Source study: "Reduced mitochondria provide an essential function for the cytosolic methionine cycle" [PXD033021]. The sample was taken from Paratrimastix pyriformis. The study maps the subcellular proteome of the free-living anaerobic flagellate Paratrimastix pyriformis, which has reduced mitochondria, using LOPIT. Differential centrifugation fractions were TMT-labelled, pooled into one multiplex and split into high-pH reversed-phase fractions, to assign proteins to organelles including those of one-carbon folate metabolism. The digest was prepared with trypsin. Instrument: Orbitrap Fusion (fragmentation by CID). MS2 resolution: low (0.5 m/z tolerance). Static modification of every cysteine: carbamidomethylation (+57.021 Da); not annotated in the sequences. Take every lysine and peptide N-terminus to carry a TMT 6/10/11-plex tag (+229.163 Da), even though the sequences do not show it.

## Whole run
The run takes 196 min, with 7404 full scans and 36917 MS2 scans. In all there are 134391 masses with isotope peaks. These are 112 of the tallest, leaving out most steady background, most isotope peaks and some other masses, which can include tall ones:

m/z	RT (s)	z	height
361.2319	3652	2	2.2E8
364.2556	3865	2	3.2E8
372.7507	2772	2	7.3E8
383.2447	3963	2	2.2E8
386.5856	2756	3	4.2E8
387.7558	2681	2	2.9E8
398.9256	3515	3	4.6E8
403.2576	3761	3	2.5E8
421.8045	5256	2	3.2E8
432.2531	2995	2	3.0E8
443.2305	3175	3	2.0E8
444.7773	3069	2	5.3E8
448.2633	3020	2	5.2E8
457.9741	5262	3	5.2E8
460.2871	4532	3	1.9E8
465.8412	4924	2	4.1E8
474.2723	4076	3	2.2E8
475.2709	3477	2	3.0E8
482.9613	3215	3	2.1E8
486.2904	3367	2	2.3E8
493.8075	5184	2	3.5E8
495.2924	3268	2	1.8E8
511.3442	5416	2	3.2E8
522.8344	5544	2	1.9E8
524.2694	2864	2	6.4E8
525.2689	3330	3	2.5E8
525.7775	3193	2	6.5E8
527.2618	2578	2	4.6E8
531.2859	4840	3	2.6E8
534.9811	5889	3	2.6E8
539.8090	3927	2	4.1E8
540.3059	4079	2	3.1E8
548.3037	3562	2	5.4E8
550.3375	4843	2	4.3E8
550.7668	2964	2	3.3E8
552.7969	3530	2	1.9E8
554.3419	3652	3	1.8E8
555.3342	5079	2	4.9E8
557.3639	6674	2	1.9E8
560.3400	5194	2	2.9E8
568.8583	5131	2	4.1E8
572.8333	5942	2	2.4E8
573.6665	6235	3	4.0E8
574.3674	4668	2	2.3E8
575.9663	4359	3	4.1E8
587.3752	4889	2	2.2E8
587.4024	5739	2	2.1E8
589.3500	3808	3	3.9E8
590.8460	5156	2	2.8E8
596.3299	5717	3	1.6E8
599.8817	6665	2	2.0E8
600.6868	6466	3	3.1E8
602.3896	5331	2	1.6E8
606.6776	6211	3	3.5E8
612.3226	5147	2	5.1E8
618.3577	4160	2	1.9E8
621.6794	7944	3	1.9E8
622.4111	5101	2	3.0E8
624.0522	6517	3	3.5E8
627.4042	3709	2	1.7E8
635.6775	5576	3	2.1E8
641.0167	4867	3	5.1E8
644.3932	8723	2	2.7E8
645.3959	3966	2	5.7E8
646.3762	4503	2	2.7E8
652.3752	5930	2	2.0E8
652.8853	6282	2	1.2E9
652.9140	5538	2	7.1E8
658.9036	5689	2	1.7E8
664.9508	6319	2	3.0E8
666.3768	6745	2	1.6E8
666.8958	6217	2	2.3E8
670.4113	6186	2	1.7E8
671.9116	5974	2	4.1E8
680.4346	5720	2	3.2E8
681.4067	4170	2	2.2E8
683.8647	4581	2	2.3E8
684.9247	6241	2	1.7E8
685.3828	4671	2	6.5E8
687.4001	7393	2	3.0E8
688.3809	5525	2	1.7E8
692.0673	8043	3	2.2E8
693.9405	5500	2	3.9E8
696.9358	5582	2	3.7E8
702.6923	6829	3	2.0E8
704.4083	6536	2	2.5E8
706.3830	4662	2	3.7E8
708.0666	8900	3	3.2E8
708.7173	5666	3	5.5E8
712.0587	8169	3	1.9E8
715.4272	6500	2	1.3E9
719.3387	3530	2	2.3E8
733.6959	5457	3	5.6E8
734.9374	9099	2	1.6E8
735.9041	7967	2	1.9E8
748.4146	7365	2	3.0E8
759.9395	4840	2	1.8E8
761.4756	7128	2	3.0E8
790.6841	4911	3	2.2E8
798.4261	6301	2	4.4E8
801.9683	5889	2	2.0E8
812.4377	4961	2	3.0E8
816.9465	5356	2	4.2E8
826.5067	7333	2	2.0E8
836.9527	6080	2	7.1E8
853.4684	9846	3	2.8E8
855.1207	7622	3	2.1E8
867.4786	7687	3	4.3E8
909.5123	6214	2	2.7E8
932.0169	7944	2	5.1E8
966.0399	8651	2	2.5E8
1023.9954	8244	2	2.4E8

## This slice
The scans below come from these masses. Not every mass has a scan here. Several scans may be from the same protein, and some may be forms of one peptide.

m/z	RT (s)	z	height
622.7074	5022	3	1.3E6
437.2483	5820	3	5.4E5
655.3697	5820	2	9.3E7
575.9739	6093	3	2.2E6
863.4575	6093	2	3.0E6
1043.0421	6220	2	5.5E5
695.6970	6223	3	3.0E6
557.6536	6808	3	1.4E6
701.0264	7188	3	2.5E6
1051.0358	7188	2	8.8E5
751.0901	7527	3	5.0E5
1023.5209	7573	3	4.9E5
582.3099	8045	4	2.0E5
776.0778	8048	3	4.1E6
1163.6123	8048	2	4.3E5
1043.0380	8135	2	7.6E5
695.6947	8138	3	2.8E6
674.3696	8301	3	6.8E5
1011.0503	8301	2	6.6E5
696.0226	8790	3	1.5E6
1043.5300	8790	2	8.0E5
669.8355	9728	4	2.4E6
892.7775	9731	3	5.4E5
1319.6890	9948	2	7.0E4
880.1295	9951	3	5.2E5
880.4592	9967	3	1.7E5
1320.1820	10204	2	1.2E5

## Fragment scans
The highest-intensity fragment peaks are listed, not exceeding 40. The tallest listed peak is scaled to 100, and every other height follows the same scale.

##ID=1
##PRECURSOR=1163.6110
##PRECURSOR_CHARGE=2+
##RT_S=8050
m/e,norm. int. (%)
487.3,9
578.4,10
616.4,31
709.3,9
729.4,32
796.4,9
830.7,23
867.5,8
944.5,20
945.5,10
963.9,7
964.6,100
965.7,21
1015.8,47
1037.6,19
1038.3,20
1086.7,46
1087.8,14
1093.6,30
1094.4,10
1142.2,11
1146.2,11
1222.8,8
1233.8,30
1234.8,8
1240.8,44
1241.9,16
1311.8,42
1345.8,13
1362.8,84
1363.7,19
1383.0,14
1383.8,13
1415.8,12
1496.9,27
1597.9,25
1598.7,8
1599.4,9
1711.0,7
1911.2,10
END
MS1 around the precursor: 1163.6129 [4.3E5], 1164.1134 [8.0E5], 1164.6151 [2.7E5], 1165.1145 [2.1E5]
Ion assignments: y3 +MAK 578.4, y4 +M 709.3, y5 +S 796.4, y6 +A 867.5, y7 +P 964.6, y8 +E 1093.6, y9 +F 1240.8, y10 +A 1311.8, y11 +A 1383.0, y12 +N 1496.9, y13 +T 1597.9, y14 +I 1711.0, y16 +AE 1911.2, b3 +SVA 487.3, b4 +E 616.4, b5 +I 729.4, b6 +T 830.7, b7 +N 944.5, b8 +A 1015.8, b9 +A 1086.7, b10 +F 1233.8, b11 +E 1362.8, y9-H2O 1222.8, b11-NH3 1345.8, b7 M+1 945.5, y7 M+1 965.7, b9 M+1 1087.8, y8 M+1 1094.4, b10 M+1 1234.8, y9 M+1 1241.9, b11 M+1 1363.7, y11 M+1 1383.8, y13 M+1 1598.7
Candidates, best first:
#1 SVAEITNAAFEPASMMAK - confident, 99%
From: Tubulin alpha chain (PAPYR_3322, A0ABQ8UMB2)

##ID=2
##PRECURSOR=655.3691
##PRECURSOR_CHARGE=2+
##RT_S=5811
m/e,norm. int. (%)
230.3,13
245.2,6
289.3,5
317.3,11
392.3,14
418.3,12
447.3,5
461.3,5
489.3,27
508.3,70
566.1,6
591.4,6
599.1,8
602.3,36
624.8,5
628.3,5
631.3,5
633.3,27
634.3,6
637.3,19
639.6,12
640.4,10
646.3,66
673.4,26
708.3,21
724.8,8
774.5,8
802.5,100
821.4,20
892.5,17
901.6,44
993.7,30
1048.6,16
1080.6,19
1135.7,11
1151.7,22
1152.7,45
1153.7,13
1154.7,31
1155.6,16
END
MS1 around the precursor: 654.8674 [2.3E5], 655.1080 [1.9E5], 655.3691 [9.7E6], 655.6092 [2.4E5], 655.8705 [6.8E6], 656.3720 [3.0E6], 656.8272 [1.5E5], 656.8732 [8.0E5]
Ion assignments: y4 508.3, y5 +E 637.3, y6 +A 708.3, y7 +I 821.4, y8 +A 892.5, y9 +T 993.7, b1 +S 317.3, b2 +T 418.3, b3 +A 489.3, b4 +I 602.3, b5 +A 673.4, b6 +E 802.5, b7 +V 901.6, b8 +F 1048.6, b9 +S 1135.7, y2-NH3 245.2, y3-NH3 392.3, a1 289.3, a3 461.3, a6 774.5, parent-H2O^2+ 646.3
Candidates, best first:
#1 STAIAEVFSR - confident, 99%
From: Tubulin alpha chain (PAPYR_3322, A0ABQ8UMB2)

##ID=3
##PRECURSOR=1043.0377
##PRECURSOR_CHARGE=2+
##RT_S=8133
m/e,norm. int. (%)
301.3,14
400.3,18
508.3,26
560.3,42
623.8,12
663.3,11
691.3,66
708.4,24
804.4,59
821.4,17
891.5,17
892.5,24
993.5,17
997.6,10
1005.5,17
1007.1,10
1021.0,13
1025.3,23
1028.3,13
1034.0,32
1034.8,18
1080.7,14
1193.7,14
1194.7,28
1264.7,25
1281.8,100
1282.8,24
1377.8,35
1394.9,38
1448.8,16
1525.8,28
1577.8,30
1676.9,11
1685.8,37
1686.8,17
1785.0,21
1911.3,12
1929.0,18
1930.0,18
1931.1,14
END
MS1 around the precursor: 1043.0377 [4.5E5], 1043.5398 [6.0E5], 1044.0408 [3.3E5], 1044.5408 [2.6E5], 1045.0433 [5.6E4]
Compared with scan 2, the neutral mass is about 775.34 Da heavier. Shared peaks include scan 2's y4, y6, y7, y8 and y9. Shifted by that mass: scan 2's b2 to 1193.7 (b9 here), b3 to 1264.7 (b10 here), b4 to 1377.8 (b11 here), b5 to 1448.8 (b12 here), b6 to 1577.8 (b13 here).
Ion assignments: y4 508.3, y6 +AE 708.4, y7 +I 821.4, y8 +A 892.5, y9 +T 993.5, y10 +S 1080.7, y11 +N 1194.7, y12 +S 1281.8, y13 +I 1394.9, y14 +M 1525.8, y15 +C 1685.8, y16 +V 1785.0, b1 +A 301.3, b2 +V 400.3, b3 +C 560.3, b4 +M 691.3, b5 +I 804.4, b6 +S 891.5, b7 +N 1005.5, b9 +ST 1193.7, b10 +A 1264.7, b11 +I 1377.8, b12 +A 1448.8, b13 +E 1577.8, b14 +V 1676.9, a4 663.3, parent-H2O^2+ 1034.0, y12 M+1 1282.8, y15 M+1 1686.8
Candidates, best first:
#1 AVCMISNSTAIAEVFSR - confident, 99%
From: Tubulin alpha chain (PAPYR_3322, A0ABQ8UMB2)

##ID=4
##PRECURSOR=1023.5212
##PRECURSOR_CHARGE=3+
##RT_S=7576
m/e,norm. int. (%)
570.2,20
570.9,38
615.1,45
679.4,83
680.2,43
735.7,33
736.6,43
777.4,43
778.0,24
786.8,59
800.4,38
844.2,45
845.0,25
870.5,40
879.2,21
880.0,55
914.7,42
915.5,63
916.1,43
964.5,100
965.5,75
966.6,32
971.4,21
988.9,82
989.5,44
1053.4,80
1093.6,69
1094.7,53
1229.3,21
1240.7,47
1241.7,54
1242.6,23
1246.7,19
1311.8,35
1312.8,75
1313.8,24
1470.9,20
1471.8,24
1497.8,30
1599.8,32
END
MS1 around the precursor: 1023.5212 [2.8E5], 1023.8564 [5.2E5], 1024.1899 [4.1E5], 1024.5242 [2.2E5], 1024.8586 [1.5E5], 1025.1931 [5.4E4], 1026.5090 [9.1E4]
Relative to scan 1, the neutral mass is about 742.33 Da heavier. The peaks in common include that scan's y7, y8 and y9.
Ion assignments: y7 964.5, y8 +E 1093.6, y9 +F 1240.7, y12 +N[+0.9840]AA 1497.8, y13^2+ +T 800.4, b6 971.4, b9^2+ +SVA 615.1, b10^2+ +E 679.4, b11 +I 1470.9, b12^2+ +T 786.8, b13^2+ +N[+0.9840] 844.2, b14^2+ +A 879.2, b15^2+ +A 915.5, b16^2+ +F 988.9, b17^2+ +E 1053.4, y10 or b22^2+ 1311.8, y7 M+1 965.5, y8 M+1 1094.7
Candidates, best first:
#1 AYHEQLSVAEITN[+0.9840]AAFEPASMMAK - possible, 60%
#2 AYHEQ[+0.9840]LSVAEITNAAFEPASMMAK - unlikely, 15%
#3 another sequence or form - unlikely, 25%
From: Tubulin alpha chain (PAPYR_3322, A0ABQ8UMB2), if the peptide is right

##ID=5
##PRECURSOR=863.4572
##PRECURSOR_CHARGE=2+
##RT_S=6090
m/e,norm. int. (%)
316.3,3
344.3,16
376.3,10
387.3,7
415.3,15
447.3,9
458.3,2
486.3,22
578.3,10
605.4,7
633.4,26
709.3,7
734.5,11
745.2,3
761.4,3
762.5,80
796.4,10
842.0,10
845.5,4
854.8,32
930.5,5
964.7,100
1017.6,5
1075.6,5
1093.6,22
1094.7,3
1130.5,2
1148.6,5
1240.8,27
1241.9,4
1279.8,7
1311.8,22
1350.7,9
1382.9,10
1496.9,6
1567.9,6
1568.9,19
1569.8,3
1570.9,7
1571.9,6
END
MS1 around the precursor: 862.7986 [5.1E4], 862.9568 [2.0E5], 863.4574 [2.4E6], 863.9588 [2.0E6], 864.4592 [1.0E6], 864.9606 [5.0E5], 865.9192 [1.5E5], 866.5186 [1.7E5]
Compared with scan 1, the neutral mass is about 600.31 Da lighter. Recurring here: that scan's y3, y4, y5, y7, y8, y9, y10 and y11. Shifted by that mass: scan 1's b7 to 344.3 (b1 here), b8 to 415.3 (b2 here), b9 to 486.3 (b3 here), b10 to 633.4 (b4 here), b11 to 762.5 (b5 here).
Ion assignments: y1 +K 376.3, y2 +A 447.3, y3 +M 578.3, y4 +M 709.3, y5 +S 796.4, y7 +PA 964.7, y8 +E 1093.6, y9 +F 1240.8, y10 +A 1311.8, y11 +A 1382.9, b1 +N 344.3, b2 +A 415.3, b3 +A 486.3, b4 +F 633.4, b5 +E 762.5, b7 +PA 930.5, b8 +S 1017.6, b9 +M 1148.6, b10 +M 1279.8, b11 +A 1350.7, y8-H2O 1075.6, b9-H2O 1130.5, a1 316.3, a2 387.3, a3 458.3, a4 605.4, a5 734.5, parent-H2O^2+ 854.8, y8 M+1 1094.7, y9 M+1 1241.9
Candidates, best first:
#1 NAAFEPASMMAK - confident, 99%
From: Tubulin alpha chain (PAPYR_3322, A0ABQ8UMB2)

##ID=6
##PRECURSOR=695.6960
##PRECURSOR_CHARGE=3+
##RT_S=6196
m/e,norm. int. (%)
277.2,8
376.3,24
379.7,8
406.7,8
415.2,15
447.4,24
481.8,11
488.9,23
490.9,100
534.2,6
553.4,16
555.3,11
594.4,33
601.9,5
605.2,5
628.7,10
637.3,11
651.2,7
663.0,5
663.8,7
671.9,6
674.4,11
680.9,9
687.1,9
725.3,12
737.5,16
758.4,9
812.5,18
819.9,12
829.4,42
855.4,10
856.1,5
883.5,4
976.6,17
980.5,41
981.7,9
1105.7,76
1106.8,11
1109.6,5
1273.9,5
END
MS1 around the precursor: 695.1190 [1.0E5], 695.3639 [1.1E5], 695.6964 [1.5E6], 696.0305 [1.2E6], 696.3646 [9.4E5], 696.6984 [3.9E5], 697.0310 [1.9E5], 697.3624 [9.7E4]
Ion assignments: y1 +K 376.3, y2 +A 447.4, y3 +M[+15.9949] 594.4, y4 +M 725.3, y5 +S 812.5, y5^2+ 406.7, y6 +A 883.5, y7 +P 980.5, y7^2+ 490.9, y8 +E 1109.6, b5 758.4, b5^2+ 379.7, b6 +A 829.4, b6^2+ 415.2, b7 +F 976.6, b7^2+ 488.9, b8 +E 1105.7, b8^2+ 553.4, b9^2+ +P 601.9, b10^2+ +A 637.3, b11^2+ +S 680.9, b13^2+ +MM[+15.9949] 819.9, y7-H2O^2+ 481.8, b11-H2O^2+ 671.9, b12-H2O^2+ 737.5, y8^2+ or b3-H2O 555.3, y9^2+ or b10-H2O^2+ 628.7, b8 M+1 1106.8
Candidates, best first:
#1 EITNAAFEPASMM[+15.9949]AK - probable, 95%
From: Tubulin alpha chain (PAPYR_3322, A0ABQ8UMB2)

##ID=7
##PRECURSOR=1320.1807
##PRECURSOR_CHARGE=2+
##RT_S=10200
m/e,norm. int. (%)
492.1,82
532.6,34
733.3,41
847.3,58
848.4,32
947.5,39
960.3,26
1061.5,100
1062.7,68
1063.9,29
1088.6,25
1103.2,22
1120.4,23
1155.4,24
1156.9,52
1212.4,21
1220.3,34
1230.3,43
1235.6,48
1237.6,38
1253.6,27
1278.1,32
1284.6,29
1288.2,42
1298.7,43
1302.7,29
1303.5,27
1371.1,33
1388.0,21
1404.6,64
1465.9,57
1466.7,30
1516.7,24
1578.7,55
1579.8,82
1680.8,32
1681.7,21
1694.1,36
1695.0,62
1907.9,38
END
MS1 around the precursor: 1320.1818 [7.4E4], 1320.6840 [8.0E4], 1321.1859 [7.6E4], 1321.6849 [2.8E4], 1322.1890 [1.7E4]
Ion assignments: y9 1088.6, y10 +F 1235.6, y12 +TE 1465.9, y13 +I 1578.7, y14 +D 1694.1, b2 +FD 492.1, b5 +GAL 733.3, b6 +N 847.3, b8 +VD 1061.5, b11 +ITE 1404.6, b13 +FQ[+0.9840] 1680.8, b6 M+1 848.4, b13 M+1 1681.7
Candidates, best first:
#1 FDGALNVDITEFQ[+0.9840]TNLVPYPR - likely, 70%
#2 FDGALNVDITEFQTN[+0.9840]LVPYPR - unlikely, 30%
From: Tubulin alpha chain (PAPYR_3322, A0ABQ8UMB2)

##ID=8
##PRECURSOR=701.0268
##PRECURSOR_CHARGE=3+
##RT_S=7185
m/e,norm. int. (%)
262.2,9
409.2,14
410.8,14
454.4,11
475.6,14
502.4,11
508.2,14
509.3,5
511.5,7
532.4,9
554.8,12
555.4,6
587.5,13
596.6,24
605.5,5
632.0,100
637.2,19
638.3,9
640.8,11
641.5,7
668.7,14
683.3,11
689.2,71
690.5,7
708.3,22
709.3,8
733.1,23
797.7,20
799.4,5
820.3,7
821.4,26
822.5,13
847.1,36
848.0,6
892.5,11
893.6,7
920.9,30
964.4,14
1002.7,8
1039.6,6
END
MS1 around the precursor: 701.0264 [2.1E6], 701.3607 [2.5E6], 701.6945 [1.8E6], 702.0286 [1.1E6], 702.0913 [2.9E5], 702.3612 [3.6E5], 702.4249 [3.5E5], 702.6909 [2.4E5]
Compared with scan 3, this peptide measures about 16.00 Da heavier. Shared peaks include that scan's y4, y6, y7 and y8. Moved by the same mass: that scan's b5 to 820.3.
Ion assignments: y2 +SR 262.2, y3 +F 409.2, y4 +V 508.2, y5 +E 637.2, y6 +A 708.3, y7 +I 821.4, y8 +A 892.5, y12^2+ 641.5, b5 820.3, b6^2+ +S 454.4, b8^2+ +NS 554.8, b9^2+ +T 605.5, b10^2+ +A 640.8, b12^2+ +IA 733.1, b13^2+ +E 797.7, b14^2+ +V 847.1, b15^2+ +F 920.9, b16^2+ +S 964.4, b10-H2O^2+ 632.0, y4 M+1 509.3, y5 M+1 638.3, y6 M+1 709.3, y7 M+1 822.5, y8 M+1 893.6
Candidates, best first:
#1 AVCM[+15.9949]ISNSTAIAEVFSR - confident, 99%
From: Tubulin alpha chain (PAPYR_3322, A0ABQ8UMB2)

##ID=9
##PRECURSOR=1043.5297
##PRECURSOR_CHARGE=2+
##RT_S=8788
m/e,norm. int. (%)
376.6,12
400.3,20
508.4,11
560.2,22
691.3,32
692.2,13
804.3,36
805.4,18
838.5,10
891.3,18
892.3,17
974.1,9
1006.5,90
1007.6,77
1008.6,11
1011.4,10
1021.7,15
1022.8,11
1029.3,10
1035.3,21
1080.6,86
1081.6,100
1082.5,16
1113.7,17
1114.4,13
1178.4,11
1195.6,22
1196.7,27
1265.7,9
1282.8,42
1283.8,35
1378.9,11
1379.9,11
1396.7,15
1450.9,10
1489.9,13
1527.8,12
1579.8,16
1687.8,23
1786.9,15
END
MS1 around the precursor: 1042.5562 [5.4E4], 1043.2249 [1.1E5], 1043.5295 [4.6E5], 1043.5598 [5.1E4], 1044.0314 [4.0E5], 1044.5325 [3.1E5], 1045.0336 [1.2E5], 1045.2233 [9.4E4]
Relative to scan 3, the neutral mass is about 0.98 Da heavier. Recurring here: that scan's b2, b3, b4, b5, b6, y4 and y10.
Ion assignments: y4 508.4, y10 1080.6, y11 +N[+0.9840] 1195.6, y12 +S 1282.8, b2 +AV 400.3, b3 +C 560.2, b4 +M 691.3, b5 +I 804.3, b6 +S 891.3, b7 +N[+0.9840] 1006.5, b10 +STA 1265.7, y11-NH3 1178.4, parent-NH3^2+ 1035.3, b4 M+1 692.2, b5 M+1 805.4, y12 M+1 1283.8
Candidates, best first:
#1 AVCMISN[+0.9840]STAIAEVFSR - confident, 99%
From: Tubulin alpha chain (PAPYR_3322, A0ABQ8UMB2)

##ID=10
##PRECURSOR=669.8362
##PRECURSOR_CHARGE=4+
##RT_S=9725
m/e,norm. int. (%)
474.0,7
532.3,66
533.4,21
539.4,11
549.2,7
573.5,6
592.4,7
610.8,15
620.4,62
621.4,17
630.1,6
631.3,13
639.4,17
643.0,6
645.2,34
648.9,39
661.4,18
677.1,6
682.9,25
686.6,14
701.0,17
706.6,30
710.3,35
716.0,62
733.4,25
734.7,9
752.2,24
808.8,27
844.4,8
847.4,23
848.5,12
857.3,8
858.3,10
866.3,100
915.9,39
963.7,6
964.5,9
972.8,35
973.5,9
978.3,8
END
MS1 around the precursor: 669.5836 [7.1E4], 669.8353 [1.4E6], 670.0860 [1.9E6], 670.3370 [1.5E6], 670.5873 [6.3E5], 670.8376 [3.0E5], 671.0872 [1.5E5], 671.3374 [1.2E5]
Ion assignments: y4 532.3, y5 +V 631.3, y12^2+ 752.2, y13^2+ +I 808.8, y14^2+ +D 866.3, y15^2+ +V 915.9, y16^2+ +N 972.8, b3 +FDG 549.2, b4 +A 620.4, b5 +L 733.4, b6 +N 847.4, y16-H2O^2+ 963.7, a4 592.4, y4 M+1 533.4, b4 M+1 621.4, b6 M+1 848.5
Candidates, best first:
#1 FDGALNVDITEFQTNLVPYPR + a calcium ion in place of two protons (+37.947 Da) (site open) - probable, 90%
From: Tubulin alpha chain (PAPYR_3322, A0ABQ8UMB2)

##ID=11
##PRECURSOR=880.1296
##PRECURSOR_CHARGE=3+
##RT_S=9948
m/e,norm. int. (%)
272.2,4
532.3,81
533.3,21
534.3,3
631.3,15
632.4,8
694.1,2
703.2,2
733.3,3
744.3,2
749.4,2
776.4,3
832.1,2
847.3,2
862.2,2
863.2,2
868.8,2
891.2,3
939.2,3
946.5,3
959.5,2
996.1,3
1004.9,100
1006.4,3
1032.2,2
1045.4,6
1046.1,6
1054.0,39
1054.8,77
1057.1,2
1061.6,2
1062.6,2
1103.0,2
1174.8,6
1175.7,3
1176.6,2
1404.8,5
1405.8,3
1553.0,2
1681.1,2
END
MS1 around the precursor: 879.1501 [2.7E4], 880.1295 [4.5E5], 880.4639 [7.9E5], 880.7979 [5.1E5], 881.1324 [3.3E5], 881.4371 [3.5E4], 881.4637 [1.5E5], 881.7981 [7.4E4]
Relative to scan 10, the neutral mass is about 37.95 Da lighter. Recurring here: that scan's b5, b6, y4 and y5.
Ion assignments: y2 +PR 272.2, y4 +PY 532.3, y5 +V 631.3, y6 +L 744.3, y8 +TN 959.5, b5 733.3, b6 +N 847.3, b7 +V 946.5, b8 +D 1061.6, b9 +I 1174.8, b11 +TE 1404.8, b12^2+ +F 776.4, b14^2+ +QT 891.2, b16^2+ +NL 1004.9, b17^2+ +V 1054.0, b15-H2O^2+ 939.2, y4 M+1 533.3, y5 M+1 632.4, b9 M+1 1175.7, b11 M+1 1405.8
Candidates, best first:
#1 FDGALNVDITEFQTNLVPYPR - confident, 99%
From: Tubulin alpha chain (PAPYR_3322, A0ABQ8UMB2)

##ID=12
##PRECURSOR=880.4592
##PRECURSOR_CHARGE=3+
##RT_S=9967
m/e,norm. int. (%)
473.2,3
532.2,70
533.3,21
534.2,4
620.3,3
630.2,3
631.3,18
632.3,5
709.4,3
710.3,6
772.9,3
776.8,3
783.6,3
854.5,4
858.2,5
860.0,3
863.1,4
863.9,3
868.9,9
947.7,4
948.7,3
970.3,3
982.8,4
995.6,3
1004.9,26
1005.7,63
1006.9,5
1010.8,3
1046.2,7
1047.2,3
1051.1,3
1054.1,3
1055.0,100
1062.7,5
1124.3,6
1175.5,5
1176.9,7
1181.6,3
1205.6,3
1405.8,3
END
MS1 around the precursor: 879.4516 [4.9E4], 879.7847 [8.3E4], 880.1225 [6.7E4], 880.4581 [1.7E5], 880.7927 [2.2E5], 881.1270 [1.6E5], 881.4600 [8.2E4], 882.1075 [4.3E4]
Relative to scan 11, this peptide measures about 0.99 Da heavier. Recurring here: that scan's b12^2+, b16^2+, y4 and y5.
Ion assignments: y4 532.2, y5 +V 631.3, y7 +NL 858.2, b4 620.3, b9 1175.5, b11 +TE 1405.8, b12^2+ +F 776.8, b16^2+ 1004.9, b17^2+ +V 1055.0, y4 M+1 533.3, y5 M+1 632.3
Candidates, best first:
#1 FDGALN[+0.9840]VDITEFQTNLVPYPR - probable, 85%
#2 another sequence or form - unlikely, 15%
From: Tubulin alpha chain (PAPYR_3322, A0ABQ8UMB2)

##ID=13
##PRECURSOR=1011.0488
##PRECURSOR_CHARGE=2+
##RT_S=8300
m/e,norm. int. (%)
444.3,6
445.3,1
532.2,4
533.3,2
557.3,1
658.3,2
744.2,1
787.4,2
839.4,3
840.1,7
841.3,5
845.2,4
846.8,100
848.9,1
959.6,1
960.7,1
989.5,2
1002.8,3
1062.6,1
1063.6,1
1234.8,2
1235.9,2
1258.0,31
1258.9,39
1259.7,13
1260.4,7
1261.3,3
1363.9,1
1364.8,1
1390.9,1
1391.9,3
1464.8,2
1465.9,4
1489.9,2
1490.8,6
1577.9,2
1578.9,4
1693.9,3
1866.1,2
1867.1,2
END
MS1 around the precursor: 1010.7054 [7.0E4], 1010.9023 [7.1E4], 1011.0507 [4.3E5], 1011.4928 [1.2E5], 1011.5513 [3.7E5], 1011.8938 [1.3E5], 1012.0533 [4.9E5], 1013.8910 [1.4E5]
Against scan 11, this peptide measures about 617.28 Da lighter. Shared peaks include that scan's y4. Shifted by that mass: scan 11's b8 to 444.3 (b2 here), b11 to 787.4 (b5 here).
Ion assignments: y4 532.2, y14^2+ 846.8, b2 +VD 444.3, b5 +ITE 787.4, b7 +FQ 1062.6, b11 1489.9, parent-NH3^2+ 1002.8, b2 M+1 445.3
Candidates, best first:
#1 VDITEFQTNLVPYPR - confident, 99%
From: Tubulin alpha chain (PAPYR_3322, A0ABQ8UMB2)

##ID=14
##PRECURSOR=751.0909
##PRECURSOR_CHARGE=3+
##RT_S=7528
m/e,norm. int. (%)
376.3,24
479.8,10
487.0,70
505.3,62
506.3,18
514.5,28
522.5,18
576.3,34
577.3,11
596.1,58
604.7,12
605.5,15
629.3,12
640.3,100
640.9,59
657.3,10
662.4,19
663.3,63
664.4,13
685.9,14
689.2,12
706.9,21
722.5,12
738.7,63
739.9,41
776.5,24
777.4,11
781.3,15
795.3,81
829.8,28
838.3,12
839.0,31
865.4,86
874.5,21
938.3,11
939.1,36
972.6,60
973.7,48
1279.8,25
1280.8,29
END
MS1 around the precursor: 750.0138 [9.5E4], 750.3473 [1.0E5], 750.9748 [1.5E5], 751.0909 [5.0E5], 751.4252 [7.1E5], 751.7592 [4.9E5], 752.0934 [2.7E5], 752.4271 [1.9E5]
Ion assignments: y1 +K 376.3, y2 +E 505.3, y3 +A 576.3, y4 +S 663.3, y5 +I 776.5, y7 +PV 972.6, y7^2+ 487.0, y8^2+ +A 522.5, b6^2+ 479.8, b8^2+ +SY 604.7, b9 +A 1279.8, b9^2+ 640.3, b10^2+ +P 689.2, b11^2+ +V 738.7, b12^2+ +I 795.3, b13^2+ +S 838.3, b13-H2O^2+ 829.8, y2 M+1 506.3, y3 M+1 577.3, y4 M+1 664.4, y5 M+1 777.4, y7 M+1 973.7
Candidates, best first:
#1 IHFMLSSYAPVISAEK - confident, 99%
From: Tubulin alpha chain (PAPYR_3322, A0ABQ8UMB2)

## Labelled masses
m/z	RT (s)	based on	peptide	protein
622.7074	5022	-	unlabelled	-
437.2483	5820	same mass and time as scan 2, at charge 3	STAIAEVFSR	Tubulin alpha chain (A0ABQ8UMB2)
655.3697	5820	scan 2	STAIAEVFSR	Tubulin alpha chain (A0ABQ8UMB2)
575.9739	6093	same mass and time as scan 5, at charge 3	NAAFEPASMMAK	Tubulin alpha chain (A0ABQ8UMB2)
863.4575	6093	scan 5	NAAFEPASMMAK	Tubulin alpha chain (A0ABQ8UMB2)
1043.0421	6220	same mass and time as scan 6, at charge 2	EITNAAFEPASMM[+15.9949]AK	Tubulin alpha chain (A0ABQ8UMB2)
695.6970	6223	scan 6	EITNAAFEPASMM[+15.9949]AK	Tubulin alpha chain (A0ABQ8UMB2)
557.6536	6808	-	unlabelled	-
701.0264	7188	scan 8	AVCM[+15.9949]ISNSTAIAEVFSR	Tubulin alpha chain (A0ABQ8UMB2)
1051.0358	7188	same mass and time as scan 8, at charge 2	AVCM[+15.9949]ISNSTAIAEVFSR	Tubulin alpha chain (A0ABQ8UMB2)
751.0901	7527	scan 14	IHFMLSSYAPVISAEK	Tubulin alpha chain (A0ABQ8UMB2)
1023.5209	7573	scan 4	AYHEQLSVAEITN[+0.9840]AAFEPASMMAK (uncertain)	Tubulin alpha chain (A0ABQ8UMB2), if the peptide is right
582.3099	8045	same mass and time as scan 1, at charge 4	SVAEITNAAFEPASMMAK	Tubulin alpha chain (A0ABQ8UMB2)
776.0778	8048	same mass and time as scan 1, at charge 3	SVAEITNAAFEPASMMAK	Tubulin alpha chain (A0ABQ8UMB2)
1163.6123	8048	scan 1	SVAEITNAAFEPASMMAK	Tubulin alpha chain (A0ABQ8UMB2)
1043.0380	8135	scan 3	AVCMISNSTAIAEVFSR	Tubulin alpha chain (A0ABQ8UMB2)
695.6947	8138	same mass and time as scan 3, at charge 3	AVCMISNSTAIAEVFSR	Tubulin alpha chain (A0ABQ8UMB2)
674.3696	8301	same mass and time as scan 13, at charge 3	VDITEFQTNLVPYPR	Tubulin alpha chain (A0ABQ8UMB2)
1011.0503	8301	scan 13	VDITEFQTNLVPYPR	Tubulin alpha chain (A0ABQ8UMB2)
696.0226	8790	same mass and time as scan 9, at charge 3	AVCMISN[+0.9840]STAIAEVFSR	Tubulin alpha chain (A0ABQ8UMB2)
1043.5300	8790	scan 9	AVCMISN[+0.9840]STAIAEVFSR	Tubulin alpha chain (A0ABQ8UMB2)
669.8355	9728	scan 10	FDGALNVDITEFQTNLVPYPR + a calcium ion in place of two protons (+37.947 Da) (site open)	Tubulin alpha chain (A0ABQ8UMB2)
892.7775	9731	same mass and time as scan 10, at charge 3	FDGALNVDITEFQTNLVPYPR, carrying a calcium ion in place of two protons (+37.947 Da) at an undetermined site	Tubulin alpha chain (A0ABQ8UMB2)
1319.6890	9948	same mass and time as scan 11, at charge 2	FDGALNVDITEFQTNLVPYPR	Tubulin alpha chain (A0ABQ8UMB2)
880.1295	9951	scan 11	FDGALNVDITEFQTNLVPYPR	Tubulin alpha chain (A0ABQ8UMB2)
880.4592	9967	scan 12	FDGALN[+0.9840]VDITEFQTNLVPYPR	Tubulin alpha chain (A0ABQ8UMB2)
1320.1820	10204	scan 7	FDGALNVDITEFQ[+0.9840]TNLVPYPR (site uncertain)	Tubulin alpha chain (A0ABQ8UMB2)

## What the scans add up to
- Scans 1, 2, 3, 5, 6, 7, 8, 9, 10, 11, 12, 13 and 14: 8 peptides of Tubulin alpha chain (PAPYR_3322, A0ABQ8UMB2). These scans cover residues 244-280, 287-304 and 374-390 of its 458 residues. Scan 4 may belong here too.